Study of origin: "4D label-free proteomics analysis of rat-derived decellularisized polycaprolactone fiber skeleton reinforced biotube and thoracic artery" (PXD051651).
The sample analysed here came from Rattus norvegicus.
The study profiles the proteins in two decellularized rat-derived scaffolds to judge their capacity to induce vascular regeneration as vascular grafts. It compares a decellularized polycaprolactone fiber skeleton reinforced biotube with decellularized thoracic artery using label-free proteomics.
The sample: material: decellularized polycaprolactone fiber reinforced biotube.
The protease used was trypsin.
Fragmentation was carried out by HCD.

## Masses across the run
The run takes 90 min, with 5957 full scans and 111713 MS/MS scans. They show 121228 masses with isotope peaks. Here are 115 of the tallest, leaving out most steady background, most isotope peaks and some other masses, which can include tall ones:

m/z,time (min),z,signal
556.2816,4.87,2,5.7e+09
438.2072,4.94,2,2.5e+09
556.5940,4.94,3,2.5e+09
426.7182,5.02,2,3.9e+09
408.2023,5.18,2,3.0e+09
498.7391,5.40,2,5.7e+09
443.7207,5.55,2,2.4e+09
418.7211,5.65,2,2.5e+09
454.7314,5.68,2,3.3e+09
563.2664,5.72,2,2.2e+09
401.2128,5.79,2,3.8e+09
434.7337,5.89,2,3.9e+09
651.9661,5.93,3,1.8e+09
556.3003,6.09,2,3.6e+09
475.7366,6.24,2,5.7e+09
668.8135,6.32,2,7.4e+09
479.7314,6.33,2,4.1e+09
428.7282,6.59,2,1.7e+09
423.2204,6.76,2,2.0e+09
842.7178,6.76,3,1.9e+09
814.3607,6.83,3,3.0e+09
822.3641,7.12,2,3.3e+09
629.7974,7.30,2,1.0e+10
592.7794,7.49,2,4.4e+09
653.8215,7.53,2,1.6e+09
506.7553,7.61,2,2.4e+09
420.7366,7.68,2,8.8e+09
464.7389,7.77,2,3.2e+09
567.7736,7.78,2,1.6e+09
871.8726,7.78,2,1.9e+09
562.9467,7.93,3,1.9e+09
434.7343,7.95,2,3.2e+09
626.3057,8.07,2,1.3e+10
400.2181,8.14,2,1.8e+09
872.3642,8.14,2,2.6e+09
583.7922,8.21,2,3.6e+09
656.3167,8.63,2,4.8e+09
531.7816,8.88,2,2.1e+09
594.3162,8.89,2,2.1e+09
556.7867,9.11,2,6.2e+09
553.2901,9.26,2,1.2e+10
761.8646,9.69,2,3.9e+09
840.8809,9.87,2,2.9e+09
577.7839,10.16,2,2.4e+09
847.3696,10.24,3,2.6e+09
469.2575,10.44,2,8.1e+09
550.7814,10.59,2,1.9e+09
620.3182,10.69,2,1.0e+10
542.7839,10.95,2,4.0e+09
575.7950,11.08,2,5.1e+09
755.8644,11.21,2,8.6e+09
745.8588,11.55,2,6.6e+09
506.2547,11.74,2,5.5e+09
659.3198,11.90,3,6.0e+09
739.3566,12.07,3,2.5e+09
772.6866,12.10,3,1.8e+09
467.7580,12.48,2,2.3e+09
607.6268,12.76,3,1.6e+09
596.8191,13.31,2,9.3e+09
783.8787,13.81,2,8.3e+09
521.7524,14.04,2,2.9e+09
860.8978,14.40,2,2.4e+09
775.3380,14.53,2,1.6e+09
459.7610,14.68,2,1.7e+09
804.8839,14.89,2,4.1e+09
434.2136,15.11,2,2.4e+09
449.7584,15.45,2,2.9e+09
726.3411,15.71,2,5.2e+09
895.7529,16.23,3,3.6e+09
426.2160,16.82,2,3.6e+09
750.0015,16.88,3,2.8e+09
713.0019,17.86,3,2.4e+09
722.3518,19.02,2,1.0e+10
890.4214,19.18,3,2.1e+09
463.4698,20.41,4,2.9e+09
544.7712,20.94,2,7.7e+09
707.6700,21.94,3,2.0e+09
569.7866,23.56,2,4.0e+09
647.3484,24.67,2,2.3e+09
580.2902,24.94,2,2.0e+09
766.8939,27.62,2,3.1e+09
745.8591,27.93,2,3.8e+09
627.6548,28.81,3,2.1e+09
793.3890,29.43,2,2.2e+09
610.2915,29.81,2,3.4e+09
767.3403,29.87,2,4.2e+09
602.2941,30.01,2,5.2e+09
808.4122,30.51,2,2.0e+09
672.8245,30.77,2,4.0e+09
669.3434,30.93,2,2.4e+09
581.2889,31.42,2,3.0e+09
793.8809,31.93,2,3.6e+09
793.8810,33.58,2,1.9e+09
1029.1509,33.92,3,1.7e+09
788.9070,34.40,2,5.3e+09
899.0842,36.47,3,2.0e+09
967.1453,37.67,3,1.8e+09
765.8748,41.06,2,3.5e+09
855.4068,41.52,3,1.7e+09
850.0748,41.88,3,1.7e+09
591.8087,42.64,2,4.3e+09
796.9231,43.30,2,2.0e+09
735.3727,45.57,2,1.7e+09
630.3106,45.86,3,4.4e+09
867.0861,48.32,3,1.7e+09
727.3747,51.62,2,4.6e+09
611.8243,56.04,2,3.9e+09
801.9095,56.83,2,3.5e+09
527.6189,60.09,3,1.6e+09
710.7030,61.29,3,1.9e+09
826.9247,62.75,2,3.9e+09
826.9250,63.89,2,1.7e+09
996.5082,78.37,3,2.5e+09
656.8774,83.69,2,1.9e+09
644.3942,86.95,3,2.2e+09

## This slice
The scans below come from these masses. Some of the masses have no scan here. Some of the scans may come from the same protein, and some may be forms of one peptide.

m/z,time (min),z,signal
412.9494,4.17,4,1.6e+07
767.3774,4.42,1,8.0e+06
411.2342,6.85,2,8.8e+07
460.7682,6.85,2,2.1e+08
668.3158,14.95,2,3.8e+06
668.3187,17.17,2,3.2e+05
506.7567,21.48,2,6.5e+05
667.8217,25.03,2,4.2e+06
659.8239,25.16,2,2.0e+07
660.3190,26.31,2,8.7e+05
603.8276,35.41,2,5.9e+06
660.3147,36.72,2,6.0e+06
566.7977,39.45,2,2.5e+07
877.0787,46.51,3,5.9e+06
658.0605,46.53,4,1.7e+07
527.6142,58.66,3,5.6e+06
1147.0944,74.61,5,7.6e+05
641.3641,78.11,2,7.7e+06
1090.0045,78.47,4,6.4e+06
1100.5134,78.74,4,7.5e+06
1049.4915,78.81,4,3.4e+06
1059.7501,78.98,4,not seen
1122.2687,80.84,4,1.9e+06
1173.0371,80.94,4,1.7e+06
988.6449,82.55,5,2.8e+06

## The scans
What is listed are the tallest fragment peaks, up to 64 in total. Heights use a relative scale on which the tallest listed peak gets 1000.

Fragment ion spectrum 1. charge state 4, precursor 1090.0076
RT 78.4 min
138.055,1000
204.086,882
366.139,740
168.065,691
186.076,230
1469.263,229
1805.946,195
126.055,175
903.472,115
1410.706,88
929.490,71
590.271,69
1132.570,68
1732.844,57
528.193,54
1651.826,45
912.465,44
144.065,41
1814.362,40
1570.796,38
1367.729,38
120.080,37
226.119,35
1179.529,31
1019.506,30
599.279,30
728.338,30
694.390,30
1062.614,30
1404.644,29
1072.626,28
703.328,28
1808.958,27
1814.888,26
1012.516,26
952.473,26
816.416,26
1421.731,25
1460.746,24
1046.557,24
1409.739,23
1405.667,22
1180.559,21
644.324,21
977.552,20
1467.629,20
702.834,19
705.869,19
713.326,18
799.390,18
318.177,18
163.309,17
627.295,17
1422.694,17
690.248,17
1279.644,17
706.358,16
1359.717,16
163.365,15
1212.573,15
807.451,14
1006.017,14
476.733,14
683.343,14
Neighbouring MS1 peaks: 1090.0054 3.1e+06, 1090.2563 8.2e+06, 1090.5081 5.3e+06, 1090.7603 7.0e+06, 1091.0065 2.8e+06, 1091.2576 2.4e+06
Sequence: ISDTN(HexNAc4Hex5)ITAIPQGLPTSISELHLDGNK, 90%
Protein: Decorin (Dcn, Q01129)
Fragment assignments:
138.055 HexNAc fragment
204.086 HexNAc
366.139 HexHexNAc
168.065 HexNAc-2H2O
186.076 HexNAc-H2O
1469.263 Y1(2+)
1805.946 y17
903.472 y17(2+)
1410.706 y13
929.490 b9
1732.844 Y4(2+)
528.193 Hex2HexNAc
1651.826 Y3(2+)
912.465 b9-NH3
144.065 HexNAc fragment
1570.796 Y2(2+)
1367.729 Y0(2+)
226.119 int. PQ
728.338 b7-NH3
1012.516 y9
816.416 b8
644.324 b6
705.869 y13(2+)
799.390 b8-NH3
318.177 y3
627.295 b6-NH3
683.343 y6

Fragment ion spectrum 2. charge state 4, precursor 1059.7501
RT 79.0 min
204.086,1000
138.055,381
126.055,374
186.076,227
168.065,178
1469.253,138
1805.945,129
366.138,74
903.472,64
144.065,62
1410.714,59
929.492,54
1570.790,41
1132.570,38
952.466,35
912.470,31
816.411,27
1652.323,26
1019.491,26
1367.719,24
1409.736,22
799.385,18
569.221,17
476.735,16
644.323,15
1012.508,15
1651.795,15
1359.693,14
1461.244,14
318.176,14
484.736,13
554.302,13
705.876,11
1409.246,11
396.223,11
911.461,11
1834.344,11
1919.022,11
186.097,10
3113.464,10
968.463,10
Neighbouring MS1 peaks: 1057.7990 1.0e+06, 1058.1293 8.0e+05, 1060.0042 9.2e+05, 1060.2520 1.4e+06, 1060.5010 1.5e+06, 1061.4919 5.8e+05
Sequence: ISDTN(HexNAc5Hex3)ITAIPQGLPTSISELHLDGNK, 90%
Protein: Decorin (Dcn, Q01129)
Fragment assignments:
204.086 HexNAc
138.055 HexNAc fragment
186.076 HexNAc-H2O
168.065 HexNAc-2H2O
1469.253 Y1(2+)
1805.945 y17
366.138 HexHexNAc
903.472 y17(2+)
144.065 HexNAc fragment
1410.714 y13
929.492 b9
1570.790 Y2(2+)
912.470 b9-NH3
816.411 b8
1367.719 Y0(2+)
799.385 b8-NH3
644.323 b6
1012.508 y9
1651.795 Y3(2+)
318.176 y3
554.302 y10-H2O(2+)
705.876 y13(2+)
396.223 int. IPQG
1919.022 y18

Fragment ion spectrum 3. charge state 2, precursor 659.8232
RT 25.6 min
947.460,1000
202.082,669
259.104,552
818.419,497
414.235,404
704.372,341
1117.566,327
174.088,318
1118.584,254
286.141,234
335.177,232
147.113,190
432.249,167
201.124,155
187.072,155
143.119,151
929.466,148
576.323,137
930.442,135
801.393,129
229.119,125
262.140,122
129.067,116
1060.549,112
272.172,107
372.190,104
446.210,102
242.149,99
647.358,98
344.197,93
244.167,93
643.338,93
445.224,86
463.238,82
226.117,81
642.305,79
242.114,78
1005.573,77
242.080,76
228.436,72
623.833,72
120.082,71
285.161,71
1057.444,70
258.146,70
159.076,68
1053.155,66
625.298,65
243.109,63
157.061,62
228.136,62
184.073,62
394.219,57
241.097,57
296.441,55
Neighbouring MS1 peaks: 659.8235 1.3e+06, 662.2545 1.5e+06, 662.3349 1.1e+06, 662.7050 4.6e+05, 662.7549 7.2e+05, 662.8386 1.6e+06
Sequence: NSGIENGALQGMK, 99%
Protein: Decorin (Dcn, Q01129)
Fragment assignments:
947.460 y9
202.082 b2
259.104 b3
818.419 y8
704.372 y7
1117.566 y11
174.088 a2
335.177 y3
147.113 y1
929.466 y9-H2O
576.323 y5
930.442 y9-NH3
801.393 y8-NH3
129.067 int. GA
1060.549 y10
372.190 b4
446.210 y4-NH3
242.149 int. LQ
647.358 y6
445.224 y4-H2O
463.238 y4
242.080 b3-NH3
258.146 int. SGI
243.109 int. NGA
184.073 b2-H2O
241.097 b3-H2O

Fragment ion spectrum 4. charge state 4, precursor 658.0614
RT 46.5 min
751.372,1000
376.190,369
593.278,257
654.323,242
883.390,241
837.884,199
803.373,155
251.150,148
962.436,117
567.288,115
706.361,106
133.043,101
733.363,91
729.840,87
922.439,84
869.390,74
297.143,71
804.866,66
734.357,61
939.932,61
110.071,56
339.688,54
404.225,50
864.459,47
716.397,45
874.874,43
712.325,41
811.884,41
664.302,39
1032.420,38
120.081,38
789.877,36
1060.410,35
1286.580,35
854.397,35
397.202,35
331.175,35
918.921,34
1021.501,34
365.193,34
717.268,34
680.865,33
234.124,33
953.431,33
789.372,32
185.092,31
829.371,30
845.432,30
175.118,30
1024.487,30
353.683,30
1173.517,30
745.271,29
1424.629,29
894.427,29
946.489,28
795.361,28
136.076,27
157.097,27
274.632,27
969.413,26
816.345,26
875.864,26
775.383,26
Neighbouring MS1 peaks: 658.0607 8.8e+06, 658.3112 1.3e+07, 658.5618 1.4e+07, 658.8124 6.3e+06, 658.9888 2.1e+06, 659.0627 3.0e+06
Sequence: LHNNNISEVGQHDFC(cam)LPSYQTR, 99%
Protein: Decorin (Dcn, Q01129)
Fragment assignments:
751.372 y6
376.190 y6(2+)
593.278 b5
654.323 y5
883.390 b15(2+)
803.373 b14(2+)
251.150 b2
962.436 y16(2+)
567.288 y4
706.361 b6
133.043 immonium C(cam)
733.363 y6-H2O
729.840 b13(2+)
922.439 b8
297.143 b5(2+)
804.866 y13(2+)
939.932 b16(2+)
110.071 immonium H
404.225 y3
864.459 y7
874.874 b15-NH3(2+)
712.325 y11(2+)
120.081 immonium F
1286.580 y10
854.397 y14(2+)
397.202 b7(2+)
918.921 y15(2+)
1021.501 b9
365.193 b3
953.431 y16-H2O(2+)
185.092 int. PS
175.118 y1
1024.487 y8
353.683 b6(2+)
136.076 immonium Y
157.097 int. VG
775.383 b7-H2O

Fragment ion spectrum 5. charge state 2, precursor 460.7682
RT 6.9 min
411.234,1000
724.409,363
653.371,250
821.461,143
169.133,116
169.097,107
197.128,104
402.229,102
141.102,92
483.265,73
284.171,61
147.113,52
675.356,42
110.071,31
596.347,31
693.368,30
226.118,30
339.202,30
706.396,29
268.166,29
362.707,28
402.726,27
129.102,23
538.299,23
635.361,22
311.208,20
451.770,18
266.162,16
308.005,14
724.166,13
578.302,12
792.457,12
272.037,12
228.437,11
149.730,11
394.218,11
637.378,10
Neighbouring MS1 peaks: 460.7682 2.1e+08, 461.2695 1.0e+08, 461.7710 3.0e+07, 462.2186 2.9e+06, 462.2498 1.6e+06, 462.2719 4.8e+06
Sequence: VPAGLAQHK, 99%
Protein: Decorin (Dcn, Q01129)
Fragment assignments:
411.234 y8(2+)
724.409 y7
653.371 y6
821.461 y8
169.133 a2
169.097 int. PA
197.128 b2
141.102 int. PA-CO
483.265 y4
284.171 y2
147.113 y1
110.071 immonium H
596.347 y5
226.118 int. PAG
339.202 int. PAGL
268.166 b3
362.707 y7(2+)
129.102 y1-H2O
538.299 int. PAGLAQ
266.162 y2-H2O
394.218 y3-H2O

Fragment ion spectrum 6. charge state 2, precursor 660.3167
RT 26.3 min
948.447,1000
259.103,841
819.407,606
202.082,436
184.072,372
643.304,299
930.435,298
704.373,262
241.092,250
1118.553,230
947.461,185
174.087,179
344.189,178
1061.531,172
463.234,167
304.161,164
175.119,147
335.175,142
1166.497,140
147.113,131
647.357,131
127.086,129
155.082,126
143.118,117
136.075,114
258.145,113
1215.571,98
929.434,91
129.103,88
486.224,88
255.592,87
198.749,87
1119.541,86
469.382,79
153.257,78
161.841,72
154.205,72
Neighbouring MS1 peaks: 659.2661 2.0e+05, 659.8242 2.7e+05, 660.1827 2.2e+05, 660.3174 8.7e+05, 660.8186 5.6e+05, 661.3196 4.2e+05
Against scan 3, the neutral mass is about 0.99 Da heavier. Shared peaks include scan 3's b2, b3, y1, y3, y4, y6 and y7. Shifted by that mass: scan 3's y8 to 819.407, y9 to 948.447, y10 to 1061.531, y11 to 1118.553.
Sequence: NSGIEN(deam)GALQGMK, 99%
Protein: Decorin (Dcn, Q01129)
Fragment assignments:
948.447 y9
259.103 b3
819.407 y8
202.082 b2
184.072 b2-H2O
930.435 y9-H2O
704.373 y7
241.092 b3-H2O
1118.553 y11
174.087 a2
1061.531 y10
463.234 y4
335.175 y3
147.113 y1
647.357 y6
258.145 int. SGI
129.103 y1-H2O

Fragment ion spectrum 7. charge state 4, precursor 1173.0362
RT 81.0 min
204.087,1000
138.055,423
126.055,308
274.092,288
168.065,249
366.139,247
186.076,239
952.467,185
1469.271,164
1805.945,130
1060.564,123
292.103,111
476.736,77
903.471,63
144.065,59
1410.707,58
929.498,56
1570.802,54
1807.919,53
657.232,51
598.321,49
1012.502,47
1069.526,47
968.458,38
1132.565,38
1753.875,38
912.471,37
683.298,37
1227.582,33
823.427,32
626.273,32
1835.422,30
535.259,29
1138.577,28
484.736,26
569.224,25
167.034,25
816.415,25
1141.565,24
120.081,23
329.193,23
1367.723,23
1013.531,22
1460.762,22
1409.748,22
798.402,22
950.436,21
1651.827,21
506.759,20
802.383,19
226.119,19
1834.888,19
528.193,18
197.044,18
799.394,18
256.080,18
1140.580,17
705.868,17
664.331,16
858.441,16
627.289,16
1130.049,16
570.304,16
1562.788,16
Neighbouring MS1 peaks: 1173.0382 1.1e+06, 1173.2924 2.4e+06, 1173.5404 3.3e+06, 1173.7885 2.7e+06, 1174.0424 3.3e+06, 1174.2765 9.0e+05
Sequence: ISDTN(HexNAc5Hex4NeuAc1)ITAIPQGLPTSISELHLDGNK, 90%
Protein: Decorin (Dcn, Q01129)
Fragment assignments:
204.087 HexNAc
138.055 HexNAc fragment
274.092 NeuAc-H2O
168.065 HexNAc-2H2O
366.139 HexHexNAc
186.076 HexNAc-H2O
1469.271 Y1(2+)
1805.945 y17
292.103 NeuAc
903.471 y17(2+)
144.065 HexNAc fragment
929.498 b9
1570.802 Y2(2+)
657.232 HexHexNAcNeuAc
1012.502 y9
912.471 b9-NH3
816.415 b8
1367.723 Y0(2+)
798.402 b8-H2O
1651.827 Y3(2+)
506.759 y9(2+)
226.119 int. PQ
528.193 Hex2HexNAc
799.394 b8-NH3
705.868 y13(2+)
570.304 y16(3+)

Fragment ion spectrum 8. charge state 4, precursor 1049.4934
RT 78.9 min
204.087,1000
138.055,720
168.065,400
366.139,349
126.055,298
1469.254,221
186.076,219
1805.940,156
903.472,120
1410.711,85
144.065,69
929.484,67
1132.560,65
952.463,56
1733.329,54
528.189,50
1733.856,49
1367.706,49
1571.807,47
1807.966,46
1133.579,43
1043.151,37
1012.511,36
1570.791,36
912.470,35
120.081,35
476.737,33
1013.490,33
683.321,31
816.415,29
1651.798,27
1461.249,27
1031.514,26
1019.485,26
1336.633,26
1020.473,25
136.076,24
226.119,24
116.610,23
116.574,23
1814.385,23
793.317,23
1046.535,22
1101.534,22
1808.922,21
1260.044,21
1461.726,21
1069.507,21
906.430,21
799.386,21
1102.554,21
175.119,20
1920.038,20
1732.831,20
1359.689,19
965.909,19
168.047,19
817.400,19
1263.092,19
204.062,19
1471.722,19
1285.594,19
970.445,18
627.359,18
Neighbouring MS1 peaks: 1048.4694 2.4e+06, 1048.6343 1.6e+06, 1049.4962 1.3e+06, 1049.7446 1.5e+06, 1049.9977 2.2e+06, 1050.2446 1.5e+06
Sequence: no reliable match

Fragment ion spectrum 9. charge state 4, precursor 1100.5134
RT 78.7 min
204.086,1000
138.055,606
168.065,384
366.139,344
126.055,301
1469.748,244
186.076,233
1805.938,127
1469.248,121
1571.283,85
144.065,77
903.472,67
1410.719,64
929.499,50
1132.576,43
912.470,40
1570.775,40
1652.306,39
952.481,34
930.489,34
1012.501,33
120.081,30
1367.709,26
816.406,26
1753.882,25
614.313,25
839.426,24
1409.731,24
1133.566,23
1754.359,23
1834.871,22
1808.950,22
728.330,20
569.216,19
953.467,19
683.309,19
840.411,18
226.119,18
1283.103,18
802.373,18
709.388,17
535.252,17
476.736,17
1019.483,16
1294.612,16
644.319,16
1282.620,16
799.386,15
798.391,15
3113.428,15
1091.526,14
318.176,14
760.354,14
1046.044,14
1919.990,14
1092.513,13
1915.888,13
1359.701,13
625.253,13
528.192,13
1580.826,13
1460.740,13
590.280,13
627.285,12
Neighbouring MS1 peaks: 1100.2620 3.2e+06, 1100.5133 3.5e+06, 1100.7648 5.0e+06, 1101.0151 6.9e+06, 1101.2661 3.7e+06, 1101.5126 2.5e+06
Sequence: ISDTN(HexNAc5Hex4)ITAIPQGLPTSISELHLDGNK as its M+1 isotope, 90%
Protein: Decorin (Dcn, Q01129)
Fragment assignments:
204.086 HexNAc
138.055 HexNAc fragment
168.065 HexNAc-2H2O
366.139 HexHexNAc
1469.748 Y1(2+) M+1
186.076 HexNAc-H2O
1805.938 y17
1469.248 Y1(2+)
1571.283 Y2(2+) M+1
144.065 HexNAc fragment
903.472 y17(2+)
1410.719 y13
929.499 b9
912.470 b9-NH3
1570.775 Y2(2+)
1012.501 y9
1367.709 Y0(2+)
816.406 b8
226.119 int. PQ
644.319 b6
799.386 b8-NH3
798.391 b8-H2O
318.176 y3
1046.044 y20(2+)
528.192 Hex2HexNAc
1580.826 y15

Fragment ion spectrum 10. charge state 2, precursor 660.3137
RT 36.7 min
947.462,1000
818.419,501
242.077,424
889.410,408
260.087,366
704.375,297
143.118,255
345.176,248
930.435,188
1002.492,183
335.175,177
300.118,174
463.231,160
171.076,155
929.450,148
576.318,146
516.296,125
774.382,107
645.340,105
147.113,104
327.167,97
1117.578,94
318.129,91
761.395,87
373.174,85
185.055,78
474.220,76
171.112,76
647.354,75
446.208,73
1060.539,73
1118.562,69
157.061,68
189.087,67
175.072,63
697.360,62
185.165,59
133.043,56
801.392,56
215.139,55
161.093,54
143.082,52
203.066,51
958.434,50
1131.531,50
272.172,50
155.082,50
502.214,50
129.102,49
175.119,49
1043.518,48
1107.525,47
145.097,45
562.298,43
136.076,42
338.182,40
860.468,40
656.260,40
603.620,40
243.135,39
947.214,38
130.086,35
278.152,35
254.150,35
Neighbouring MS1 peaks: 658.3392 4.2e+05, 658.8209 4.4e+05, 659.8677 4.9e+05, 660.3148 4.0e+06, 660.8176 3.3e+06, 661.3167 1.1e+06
The same precursor as scan 6, but 10 min later. A modification may sit on another residue here, which would move the fragments between the two sites. Recurring here: that scan's y1, y3, y4, y6 and y7.
Sequence: N(deam)SGIENGALQGMK, 98%
Protein: Decorin (Dcn, Q01129)
Fragment assignments:
947.462 y9
818.419 y8
242.077 b3-H2O
260.087 b3
704.375 y7
143.118 int. GI-CO
345.176 a4
930.435 y9-NH3
335.175 y3
463.231 y4
929.450 y9-H2O
576.318 y5
147.113 y1
1117.578 y11
373.174 b4
185.055 b2-H2O
474.220 a5
171.112 int. GI
647.354 y6
446.208 y4-NH3
1060.539 y10
175.072 a2
801.392 y8-NH3
215.139 int. IE-CO
203.066 b2
502.214 b5
129.102 y1-H2O
1043.518 y10-NH3
243.135 int. IE
130.086 y1-NH3
278.152 y2

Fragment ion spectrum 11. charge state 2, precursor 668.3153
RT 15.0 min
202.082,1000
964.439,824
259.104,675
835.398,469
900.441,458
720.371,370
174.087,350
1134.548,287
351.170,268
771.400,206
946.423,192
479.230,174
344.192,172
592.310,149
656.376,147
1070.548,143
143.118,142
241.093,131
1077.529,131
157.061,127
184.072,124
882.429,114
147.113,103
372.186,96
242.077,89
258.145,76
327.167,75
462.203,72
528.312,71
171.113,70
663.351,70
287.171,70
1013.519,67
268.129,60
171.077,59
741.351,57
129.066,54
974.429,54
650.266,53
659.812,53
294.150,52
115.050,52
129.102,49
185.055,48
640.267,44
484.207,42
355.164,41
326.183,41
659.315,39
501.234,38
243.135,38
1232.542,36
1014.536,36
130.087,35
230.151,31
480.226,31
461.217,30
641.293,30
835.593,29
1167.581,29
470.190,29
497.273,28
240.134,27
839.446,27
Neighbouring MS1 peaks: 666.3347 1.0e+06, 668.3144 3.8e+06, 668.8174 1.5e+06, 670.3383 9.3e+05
Against scan 6, the neutral mass is about 16.00 Da heavier. Shared peaks include scan 6's b2, b3 and y1. Shifted by that mass: that scan's y3 to 351.170, y4 to 479.230, y6 to 663.351, y7 to 720.371, y8 to 835.398.
Sequence: NSGIEN(deam)GALQGM(ox)K, 99%
Protein: Decorin (Dcn, Q01129)
Fragment assignments:
202.082 b2
964.439 y9
259.104 b3
835.398 y8
900.441 y9-CH4SO
720.371 y7
174.087 a2
1134.548 y11
351.170 y3
771.400 y8-CH4SO
946.423 y9-H2O
479.230 y4
344.192 a4
592.310 y5
656.376 y7-CH4SO
1070.548 y11-CH4SO
143.118 int. GI-CO
241.093 b3-H2O
1077.529 y10
184.072 b2-H2O
147.113 y1
372.186 b4
242.077 b3-NH3
258.145 int. SGI
462.203 y4-NH3
528.312 y5-CH4SO
171.113 int. GI
663.351 y6
287.171 y3-CH4SO
129.066 int. GA
659.812 p-H2O(2+) M+1
294.150 y2
129.102 y1-H2O
185.055 b2-NH3
484.207 b5-NH3
355.164 b4-NH3
659.315 p-H2O(2+)
501.234 b5
243.135 int. IE
130.087 y1-NH3
230.151 y2-CH4SO
461.217 y4-H2O
240.134 int. SGI-H2O

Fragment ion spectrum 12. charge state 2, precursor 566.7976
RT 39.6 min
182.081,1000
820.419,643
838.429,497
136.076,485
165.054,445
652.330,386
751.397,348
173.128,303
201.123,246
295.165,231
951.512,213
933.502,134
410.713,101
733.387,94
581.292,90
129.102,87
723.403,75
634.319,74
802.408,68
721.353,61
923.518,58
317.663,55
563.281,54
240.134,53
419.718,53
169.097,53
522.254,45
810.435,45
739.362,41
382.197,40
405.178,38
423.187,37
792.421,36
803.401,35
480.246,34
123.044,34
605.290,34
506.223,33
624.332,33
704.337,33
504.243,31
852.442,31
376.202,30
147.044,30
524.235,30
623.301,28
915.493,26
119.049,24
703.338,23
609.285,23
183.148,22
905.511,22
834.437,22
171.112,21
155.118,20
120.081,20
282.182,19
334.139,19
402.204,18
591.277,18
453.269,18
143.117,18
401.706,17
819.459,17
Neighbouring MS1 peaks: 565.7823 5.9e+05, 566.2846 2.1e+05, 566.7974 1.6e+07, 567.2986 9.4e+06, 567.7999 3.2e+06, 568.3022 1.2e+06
Sequence: KTSYTAVSLY, 99%
Protein: Decorin (Dcn, Q01129)
Fragment assignments:
182.081 y1
820.419 b8-H2O
838.429 b8
136.076 immonium Y
652.330 b6
751.397 b7
173.128 int. SL-CO
201.123 int. SL
295.165 y2
951.512 b9
933.502 b9-H2O
410.713 b8-H2O(2+)
733.387 b7-H2O
581.292 b5
723.403 a7
634.319 b6-H2O
923.518 a9
317.663 b6-H2O(2+)
563.281 b5-H2O
419.718 b8(2+)
810.435 a8
382.197 y3
423.187 int. SYTA
480.246 b4
624.332 a6
376.202 b7(2+)
171.112 int. AV
143.117 int. AV-CO

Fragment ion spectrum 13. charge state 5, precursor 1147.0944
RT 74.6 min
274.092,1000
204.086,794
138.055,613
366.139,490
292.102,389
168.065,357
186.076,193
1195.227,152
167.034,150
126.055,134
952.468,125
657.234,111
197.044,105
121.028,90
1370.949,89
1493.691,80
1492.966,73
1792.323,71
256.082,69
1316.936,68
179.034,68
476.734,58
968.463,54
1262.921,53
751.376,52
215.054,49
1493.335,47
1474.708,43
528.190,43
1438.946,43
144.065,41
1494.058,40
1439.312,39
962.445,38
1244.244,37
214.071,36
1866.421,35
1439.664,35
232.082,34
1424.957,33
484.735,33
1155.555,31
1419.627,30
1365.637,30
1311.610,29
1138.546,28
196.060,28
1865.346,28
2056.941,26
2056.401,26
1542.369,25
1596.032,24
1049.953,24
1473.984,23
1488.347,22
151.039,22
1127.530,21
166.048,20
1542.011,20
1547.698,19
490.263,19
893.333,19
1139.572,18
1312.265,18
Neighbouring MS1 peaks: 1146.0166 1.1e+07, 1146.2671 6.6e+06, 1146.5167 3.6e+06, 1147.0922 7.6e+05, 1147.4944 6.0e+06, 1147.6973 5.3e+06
Sequence: no confident match

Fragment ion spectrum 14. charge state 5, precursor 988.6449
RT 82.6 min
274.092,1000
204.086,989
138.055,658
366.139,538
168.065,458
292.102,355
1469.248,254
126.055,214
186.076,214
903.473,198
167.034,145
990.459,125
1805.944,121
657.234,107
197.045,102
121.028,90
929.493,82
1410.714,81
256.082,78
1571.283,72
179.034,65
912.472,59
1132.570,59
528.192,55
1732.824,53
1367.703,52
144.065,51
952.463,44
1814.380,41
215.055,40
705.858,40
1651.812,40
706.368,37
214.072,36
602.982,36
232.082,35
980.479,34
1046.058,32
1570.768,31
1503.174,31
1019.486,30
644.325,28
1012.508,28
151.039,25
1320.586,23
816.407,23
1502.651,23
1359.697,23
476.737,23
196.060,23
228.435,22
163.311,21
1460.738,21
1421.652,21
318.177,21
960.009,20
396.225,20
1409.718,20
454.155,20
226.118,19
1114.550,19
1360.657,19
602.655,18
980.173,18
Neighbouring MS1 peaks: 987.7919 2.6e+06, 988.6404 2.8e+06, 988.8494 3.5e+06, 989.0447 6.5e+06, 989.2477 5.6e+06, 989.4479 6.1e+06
Sequence: ISDTN(HexNAc4Hex5NeuAc2)ITAIPQGLPTSISELHLDGNK, 90%
Protein: Decorin (Dcn, Q01129)
Fragment assignments:
274.092 NeuAc-H2O
204.086 HexNAc
138.055 HexNAc fragment
366.139 HexHexNAc
168.065 HexNAc-2H2O
292.102 NeuAc
1469.248 Y1(2+)
186.076 HexNAc-H2O
903.473 y17(2+)
1805.944 y17
657.234 HexHexNAcNeuAc
929.493 b9
1410.714 y13
1571.283 Y2(2+) M+1
912.472 b9-NH3
528.192 Hex2HexNAc
1732.824 Y4(2+)
1367.703 Y0(2+)
144.065 HexNAc fragment
705.858 y13(2+)
1651.812 Y3(2+)
1046.058 y20(2+)
1570.768 Y2(2+)
644.325 b6
1012.508 y9
816.407 b8
318.177 y3
960.009 y18(2+)
396.225 int. IPQG
226.118 int. PQ
602.655 y17(3+)

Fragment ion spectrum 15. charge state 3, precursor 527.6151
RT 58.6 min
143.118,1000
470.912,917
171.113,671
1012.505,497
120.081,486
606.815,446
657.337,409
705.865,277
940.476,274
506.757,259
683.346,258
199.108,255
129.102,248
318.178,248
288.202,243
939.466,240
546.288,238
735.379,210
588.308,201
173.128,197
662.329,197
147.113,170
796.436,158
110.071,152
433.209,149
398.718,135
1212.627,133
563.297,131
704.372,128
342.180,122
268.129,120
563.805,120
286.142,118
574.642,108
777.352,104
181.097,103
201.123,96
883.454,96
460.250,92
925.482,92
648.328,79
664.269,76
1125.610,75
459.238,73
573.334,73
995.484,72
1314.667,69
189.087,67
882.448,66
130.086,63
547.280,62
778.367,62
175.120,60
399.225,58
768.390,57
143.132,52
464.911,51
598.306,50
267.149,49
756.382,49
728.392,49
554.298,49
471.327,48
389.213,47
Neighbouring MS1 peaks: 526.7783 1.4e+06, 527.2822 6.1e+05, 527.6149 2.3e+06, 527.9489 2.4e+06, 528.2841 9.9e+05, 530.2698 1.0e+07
Sequence: GLPTSISELHLDGNK, 99%
Protein: Decorin (Dcn, Q01129)
Fragment assignments:
143.118 a2
470.912 y13(3+)
171.113 b2
1012.505 y9
606.815 y11(2+)
657.337 y12(2+)
705.865 y13(2+)
506.757 y9(2+)
683.346 y6
199.108 int. PT
129.102 y1-H2O
318.178 y3
546.288 y5
173.128 int. SI-CO
147.113 y1
796.436 y7
110.071 immonium H
433.209 y4
398.718 y7(2+)
1212.627 y11
563.297 y10(2+)
342.180 y6(2+)
268.129 int. PTS-H2O
286.142 int. PTS
181.097 int. PT-H2O
201.123 int. SI
925.482 y8
648.328 y12-H2O(2+)
1125.610 y10
995.484 y9-NH3
189.087 int. TS
130.086 y1-NH3
399.225 int. LPTS
598.306 y11-NH3(2+)
554.298 y10-H2O(2+)

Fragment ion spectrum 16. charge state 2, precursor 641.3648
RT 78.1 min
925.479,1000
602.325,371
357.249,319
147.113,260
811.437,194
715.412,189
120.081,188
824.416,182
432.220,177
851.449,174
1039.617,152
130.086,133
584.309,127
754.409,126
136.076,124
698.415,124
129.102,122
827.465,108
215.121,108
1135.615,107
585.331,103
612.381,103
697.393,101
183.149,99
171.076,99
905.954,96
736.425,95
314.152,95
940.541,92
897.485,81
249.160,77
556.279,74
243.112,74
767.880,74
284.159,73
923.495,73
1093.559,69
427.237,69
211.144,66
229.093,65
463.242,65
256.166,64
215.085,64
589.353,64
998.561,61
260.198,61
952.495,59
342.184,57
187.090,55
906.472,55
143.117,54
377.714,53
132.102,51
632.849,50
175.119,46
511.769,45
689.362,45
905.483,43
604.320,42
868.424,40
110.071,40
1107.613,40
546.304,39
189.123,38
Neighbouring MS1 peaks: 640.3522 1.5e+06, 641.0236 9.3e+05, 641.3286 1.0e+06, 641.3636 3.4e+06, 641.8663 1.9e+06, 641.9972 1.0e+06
Sequence: unidentified

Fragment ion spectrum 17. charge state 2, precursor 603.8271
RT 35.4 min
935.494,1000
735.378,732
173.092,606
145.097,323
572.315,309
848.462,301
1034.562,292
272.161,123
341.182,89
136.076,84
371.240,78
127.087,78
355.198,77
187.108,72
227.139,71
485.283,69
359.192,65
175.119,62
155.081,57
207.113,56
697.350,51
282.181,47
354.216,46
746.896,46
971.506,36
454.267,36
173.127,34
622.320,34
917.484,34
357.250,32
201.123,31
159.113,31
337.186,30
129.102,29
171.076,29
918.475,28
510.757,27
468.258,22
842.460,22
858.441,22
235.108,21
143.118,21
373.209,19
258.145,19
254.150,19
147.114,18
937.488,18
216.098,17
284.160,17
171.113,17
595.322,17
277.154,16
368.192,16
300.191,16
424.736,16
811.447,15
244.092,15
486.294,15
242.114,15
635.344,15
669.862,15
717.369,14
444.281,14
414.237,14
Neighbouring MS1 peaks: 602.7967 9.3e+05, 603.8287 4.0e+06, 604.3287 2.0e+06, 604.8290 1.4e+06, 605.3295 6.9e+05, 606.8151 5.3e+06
Sequence: TAVSLYSNPVR, 99%
Protein: Decorin (Dcn, Q01129)
Fragment assignments:
935.494 y8
735.378 y6
173.092 b2
145.097 a2
572.315 y5
848.462 y7
1034.562 y9
272.161 b3
341.182 b4-H2O
136.076 immonium Y
371.240 y3
187.108 int. VS
485.283 y4
359.192 b4
175.119 y1
155.081 b2-H2O
282.181 int. VSL-H2O
354.216 y3-NH3
454.267 b5-H2O
173.127 int. SL-CO
917.484 y8-H2O
201.123 int. SL
159.113 int. VS-CO
918.475 y8-NH3
143.118 int. AV-CO
258.145 int. AVS
254.150 b3-H2O
171.113 int. AV
277.154 int. LY
368.192 y6(2+)
300.191 int. VSL
424.736 y7(2+)
635.344 b6
717.369 y6-H2O

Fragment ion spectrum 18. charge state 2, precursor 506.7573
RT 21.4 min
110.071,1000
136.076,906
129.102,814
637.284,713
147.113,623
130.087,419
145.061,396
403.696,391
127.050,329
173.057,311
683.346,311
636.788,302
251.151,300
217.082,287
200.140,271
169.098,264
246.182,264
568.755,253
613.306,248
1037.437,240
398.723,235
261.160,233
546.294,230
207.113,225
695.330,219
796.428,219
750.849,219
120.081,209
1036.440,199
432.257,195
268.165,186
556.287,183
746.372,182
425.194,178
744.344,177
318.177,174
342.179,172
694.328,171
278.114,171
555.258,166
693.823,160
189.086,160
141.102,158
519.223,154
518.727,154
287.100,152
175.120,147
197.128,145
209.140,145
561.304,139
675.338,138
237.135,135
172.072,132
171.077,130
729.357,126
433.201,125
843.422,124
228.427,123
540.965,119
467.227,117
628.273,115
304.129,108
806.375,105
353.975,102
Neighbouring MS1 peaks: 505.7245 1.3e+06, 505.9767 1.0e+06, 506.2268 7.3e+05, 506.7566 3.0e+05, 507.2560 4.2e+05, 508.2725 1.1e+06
Against scan 15, the neutral mass is about 568.32 Da lighter. Shared peaks include that scan's y1, y3, y4, y5, y6, y6(2+), y7 and y7(2+).
Sequence: SELHLDGNK, 99%
Protein: Decorin (Dcn, Q01129)
Fragment assignments:
110.071 immonium H
129.102 y1-H2O
147.113 y1
130.087 y1-NH3
683.346 y6
217.082 b2
398.723 y7(2+)
261.160 y2
546.294 y5
695.330 b6
796.428 y7
425.194 b8-NH3(2+)
318.177 y3
342.179 y6(2+)
189.086 a2
287.100 int. DGN
433.201 y4
467.227 b4

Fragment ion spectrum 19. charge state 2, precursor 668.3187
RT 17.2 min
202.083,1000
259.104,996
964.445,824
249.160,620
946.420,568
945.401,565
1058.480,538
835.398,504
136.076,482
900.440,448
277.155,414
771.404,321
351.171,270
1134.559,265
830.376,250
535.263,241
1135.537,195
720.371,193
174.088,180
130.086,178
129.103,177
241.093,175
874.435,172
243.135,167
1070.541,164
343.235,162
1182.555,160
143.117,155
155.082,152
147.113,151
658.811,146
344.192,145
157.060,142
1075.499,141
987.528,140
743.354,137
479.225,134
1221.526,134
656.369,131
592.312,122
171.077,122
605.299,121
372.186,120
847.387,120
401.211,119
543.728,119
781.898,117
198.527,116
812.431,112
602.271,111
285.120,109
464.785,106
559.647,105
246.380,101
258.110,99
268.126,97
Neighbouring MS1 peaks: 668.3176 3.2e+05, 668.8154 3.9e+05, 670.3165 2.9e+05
The same precursor as scan 11, but 2 min later. Shared peaks include that scan's y1, y3, y4, y5, y7, y8, y9 and y11.
Sequence: NSGIEN(deam)GALQGM(ox)K, 90%
Protein: Decorin (Dcn, Q01129)
Fragment assignments:
202.083 b2
259.104 b3
964.445 y9
946.420 y9-H2O
835.398 y8
900.440 y9-CH4SO
771.404 y8-CH4SO
351.171 y3
1134.559 y11
720.371 y7
174.088 a2
130.086 y1-NH3
129.103 y1-H2O
241.093 b3-H2O
243.135 int. IE
1070.541 y11-CH4SO
147.113 y1
344.192 a4
479.225 y4
656.369 y7-CH4SO
592.312 y5
372.186 b4

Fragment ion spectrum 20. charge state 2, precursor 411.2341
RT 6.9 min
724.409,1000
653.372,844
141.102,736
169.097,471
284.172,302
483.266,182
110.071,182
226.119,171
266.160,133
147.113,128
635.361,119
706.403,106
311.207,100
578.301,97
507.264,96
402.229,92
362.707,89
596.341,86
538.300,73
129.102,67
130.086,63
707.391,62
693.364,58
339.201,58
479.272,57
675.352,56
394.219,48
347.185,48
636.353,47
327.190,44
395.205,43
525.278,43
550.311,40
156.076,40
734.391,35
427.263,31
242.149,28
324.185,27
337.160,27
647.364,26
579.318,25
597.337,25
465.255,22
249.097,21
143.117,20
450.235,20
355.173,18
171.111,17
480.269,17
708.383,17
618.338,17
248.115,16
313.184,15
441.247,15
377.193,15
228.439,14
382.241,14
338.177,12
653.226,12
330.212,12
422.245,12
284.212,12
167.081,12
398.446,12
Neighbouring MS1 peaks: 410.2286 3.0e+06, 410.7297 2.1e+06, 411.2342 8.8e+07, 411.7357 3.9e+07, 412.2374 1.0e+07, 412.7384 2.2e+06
Relative to scan 5, this peptide measures about 99.07 Da lighter. The two peak together, so the shorter may have broken off the longer in the ion source. The peaks in common include that scan's y1, y2, y4, y6, y7 and y7(2+). Shifted by that mass: scan 5's b3 to 169.097 (b2 here).
Sequence: PAGLAQHK, 99%
Protein: Decorin (Dcn, Q01129)
Fragment assignments:
724.409 y7
653.372 y6
141.102 a2
169.097 b2
284.172 y2
483.266 y4
110.071 immonium H
226.119 b3
266.160 y2-H2O
147.113 y1
311.207 a4
402.229 p-H2O(2+)
362.707 y7(2+)
538.300 b6
129.102 y1-H2O
130.086 y1-NH3
707.391 y7-NH3
339.201 b4
675.352 b7
394.219 y3-H2O
636.353 y6-NH3
327.190 y6(2+)
395.205 y3-NH3
242.149 int. AGL
337.160 int. AQH
647.364 a7
579.318 y5-NH3
465.255 y4-H2O
143.117 int. GL-CO
171.111 int. GL
313.184 int. LAQ
338.177 b7(2+)

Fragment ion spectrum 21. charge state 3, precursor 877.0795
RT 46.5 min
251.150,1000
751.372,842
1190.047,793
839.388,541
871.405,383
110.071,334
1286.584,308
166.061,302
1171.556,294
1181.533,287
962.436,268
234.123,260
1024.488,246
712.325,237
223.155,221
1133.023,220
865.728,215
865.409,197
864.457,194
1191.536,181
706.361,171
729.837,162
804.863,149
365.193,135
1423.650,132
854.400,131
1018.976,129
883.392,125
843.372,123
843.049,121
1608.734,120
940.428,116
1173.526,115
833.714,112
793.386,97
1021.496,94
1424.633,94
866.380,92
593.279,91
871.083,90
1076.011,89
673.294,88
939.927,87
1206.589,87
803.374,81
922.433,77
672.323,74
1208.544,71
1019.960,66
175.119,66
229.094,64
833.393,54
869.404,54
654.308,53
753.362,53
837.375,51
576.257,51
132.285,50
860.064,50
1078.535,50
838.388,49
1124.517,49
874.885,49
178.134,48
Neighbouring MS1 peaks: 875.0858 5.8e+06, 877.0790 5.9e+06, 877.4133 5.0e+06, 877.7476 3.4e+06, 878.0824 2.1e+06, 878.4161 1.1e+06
Same neutral mass as scan 4, in a different charge state and at about the same time. The peaks in common include scan 4's y6, y7, y8, y10, y11(2+), y13(2+), y14(2+) and y16(2+).
Sequence: LHNNNISEVGQHDFC(cam)LPSYQTR, 99%
Protein: Decorin (Dcn, Q01129)
Fragment assignments:
251.150 b2
751.372 y6
1190.047 y20(2+)
839.388 y21(3+)
871.405 p-NH3(3+)
110.071 immonium H
1286.584 y10
1171.556 y9
1181.533 y20-NH3(2+)
962.436 y16(2+)
1024.488 y8
712.325 y11(2+)
223.155 a2
1133.023 y19(2+)
864.457 y7
706.361 b6
729.837 b13(2+)
804.863 y13(2+)
365.193 b3
1423.650 y11
854.400 y14(2+)
1018.976 y17(2+)
883.392 b15(2+)
1608.734 y13
940.428 b16(2+) M+1
793.386 b7
1021.496 b9
593.279 b5
871.083 p-H2O(3+)
1076.011 y18(2+)
939.927 b16(2+)
1206.589 b11
803.374 b14(2+)
922.433 b8
672.323 b12(2+)
175.119 y1
229.094 int. NN
576.257 b5-NH3
1078.535 b10
1124.517 y19-NH3(2+)
874.885 b15-NH3(2+)

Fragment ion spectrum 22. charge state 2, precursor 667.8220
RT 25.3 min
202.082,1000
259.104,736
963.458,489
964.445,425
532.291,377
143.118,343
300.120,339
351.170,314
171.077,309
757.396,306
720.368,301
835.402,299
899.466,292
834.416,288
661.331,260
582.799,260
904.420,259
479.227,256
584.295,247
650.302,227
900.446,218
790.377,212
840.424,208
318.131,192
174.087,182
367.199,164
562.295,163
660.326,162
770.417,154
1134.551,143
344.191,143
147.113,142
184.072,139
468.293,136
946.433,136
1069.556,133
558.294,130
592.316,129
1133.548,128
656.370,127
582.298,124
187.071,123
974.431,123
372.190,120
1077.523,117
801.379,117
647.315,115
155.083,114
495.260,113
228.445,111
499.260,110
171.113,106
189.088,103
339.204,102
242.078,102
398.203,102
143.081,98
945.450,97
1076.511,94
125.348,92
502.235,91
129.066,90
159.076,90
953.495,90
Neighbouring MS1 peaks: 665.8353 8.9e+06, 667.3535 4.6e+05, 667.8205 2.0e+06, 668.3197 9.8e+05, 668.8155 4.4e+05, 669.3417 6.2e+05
Compared with scan 11, the neutral mass is about 0.99 Da lighter. The peaks in common include that scan's b2, b3, b4, y1, y3, y4, y5 and y7. Moved by the same mass: scan 11's y8 to 834.416, y9 to 963.458, y11 to 1133.548.
Sequence: NSGIENGALQGM(ox)K, 99%
Protein: Decorin (Dcn, Q01129)
Fragment assignments:
202.082 b2
259.104 b3
963.458 y9
351.170 y3
720.368 y7
834.416 y8
479.227 y4
174.087 a2
770.417 y8-CH4SO
1134.551 y11 M+1
344.191 a4
147.113 y1
184.072 b2-H2O
946.433 y9-NH3
1069.556 y11-CH4SO
592.316 y5
1133.548 y11
656.370 y7-CH4SO
372.190 b4
242.078 b3-NH3
945.450 y9-H2O

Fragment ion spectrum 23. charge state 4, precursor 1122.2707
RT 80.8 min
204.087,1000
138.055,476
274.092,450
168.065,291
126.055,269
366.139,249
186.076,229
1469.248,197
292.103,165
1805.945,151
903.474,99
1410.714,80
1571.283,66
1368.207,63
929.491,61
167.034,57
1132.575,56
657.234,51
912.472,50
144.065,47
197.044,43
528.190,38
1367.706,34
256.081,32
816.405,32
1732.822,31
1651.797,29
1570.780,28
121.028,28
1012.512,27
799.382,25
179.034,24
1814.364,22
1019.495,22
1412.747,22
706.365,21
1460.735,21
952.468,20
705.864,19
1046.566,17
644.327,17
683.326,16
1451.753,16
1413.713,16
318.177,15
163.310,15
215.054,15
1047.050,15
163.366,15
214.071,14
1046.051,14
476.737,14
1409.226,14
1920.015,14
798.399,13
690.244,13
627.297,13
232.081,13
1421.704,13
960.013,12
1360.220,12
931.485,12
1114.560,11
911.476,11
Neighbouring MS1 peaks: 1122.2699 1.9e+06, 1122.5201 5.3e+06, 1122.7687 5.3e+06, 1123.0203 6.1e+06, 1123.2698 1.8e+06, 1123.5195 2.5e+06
Sequence: ISDTN(HexNAc4Hex4NeuAc1)ITAIPQGLPTSISELHLDGNK, 90%
Protein: Decorin (Dcn, Q01129)
Fragment assignments:
204.087 HexNAc
138.055 HexNAc fragment
274.092 NeuAc-H2O
168.065 HexNAc-2H2O
366.139 HexHexNAc
186.076 HexNAc-H2O
1469.248 Y1(2+)
292.103 NeuAc
1805.945 y17
903.474 y17(2+)
1410.714 y13
1571.283 Y2(2+) M+1
1368.207 Y0(2+) M+1
929.491 b9
657.234 HexHexNAcNeuAc
912.472 b9-NH3
144.065 HexNAc fragment
528.190 Hex2HexNAc
1367.706 Y0(2+)
816.405 b8
1732.822 Y4(2+)
1651.797 Y3(2+)
1570.780 Y2(2+)
1012.512 y9
799.382 b8-NH3
706.365 y13(2+) M+1
705.864 y13(2+)
644.327 b6
318.177 y3
1046.051 y20(2+)
798.399 b8-H2O
627.297 b6-NH3
960.013 y18(2+)
911.476 b9-H2O

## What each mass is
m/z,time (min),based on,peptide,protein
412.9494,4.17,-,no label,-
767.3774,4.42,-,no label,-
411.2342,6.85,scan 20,PAGLAQHK,Dcn
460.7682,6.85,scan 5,VPAGLAQHK,Dcn
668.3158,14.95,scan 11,NSGIEN(deam)GALQGM(ox)K,Dcn
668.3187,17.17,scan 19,NSGIEN(deam)GALQGM(ox)K,Dcn
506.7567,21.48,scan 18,SELHLDGNK,Dcn
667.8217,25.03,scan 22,NSGIENGALQGM(ox)K,Dcn
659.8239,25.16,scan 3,NSGIENGALQGMK,Dcn
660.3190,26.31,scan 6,NSGIEN(deam)GALQGMK,Dcn
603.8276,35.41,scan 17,TAVSLYSNPVR,Dcn
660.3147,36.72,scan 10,N(deam)SGIENGALQGMK,Dcn
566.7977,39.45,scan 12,KTSYTAVSLY,Dcn
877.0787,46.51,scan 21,LHNNNISEVGQHDFC(cam)LPSYQTR,Dcn
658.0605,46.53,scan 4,LHNNNISEVGQHDFC(cam)LPSYQTR,Dcn
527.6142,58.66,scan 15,GLPTSISELHLDGNK,Dcn
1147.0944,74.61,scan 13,no label,-
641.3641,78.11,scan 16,no label,-
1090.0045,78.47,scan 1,ISDTN(HexNAc4Hex5)ITAIPQGLPTSISELHLDGNK,Dcn
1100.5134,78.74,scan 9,ISDTN(HexNAc5Hex4)ITAIPQGLPTSISELHLDGNK as its M+1 isotope,Dcn
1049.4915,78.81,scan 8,no label,-
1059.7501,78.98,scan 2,ISDTN(HexNAc5Hex3)ITAIPQGLPTSISELHLDGNK,Dcn
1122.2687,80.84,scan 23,ISDTN(HexNAc4Hex4NeuAc1)ITAIPQGLPTSISELHLDGNK,Dcn
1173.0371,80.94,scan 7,ISDTN(HexNAc5Hex4NeuAc1)ITAIPQGLPTSISELHLDGNK,Dcn
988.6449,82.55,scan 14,ISDTN(HexNAc4Hex5NeuAc2)ITAIPQGLPTSISELHLDGNK,Dcn

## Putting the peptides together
- Scans 1, 2, 3, 4, 5, 6, 7, 9, 10, 11, 12, 14, 15, 17, 18, 19, 20, 21, 22 and 23: 9 peptides of Decorin (Dcn, Q01129). These scans cover residues 183-195, 202-227, 279-287 and 294-330 of its 354 residues.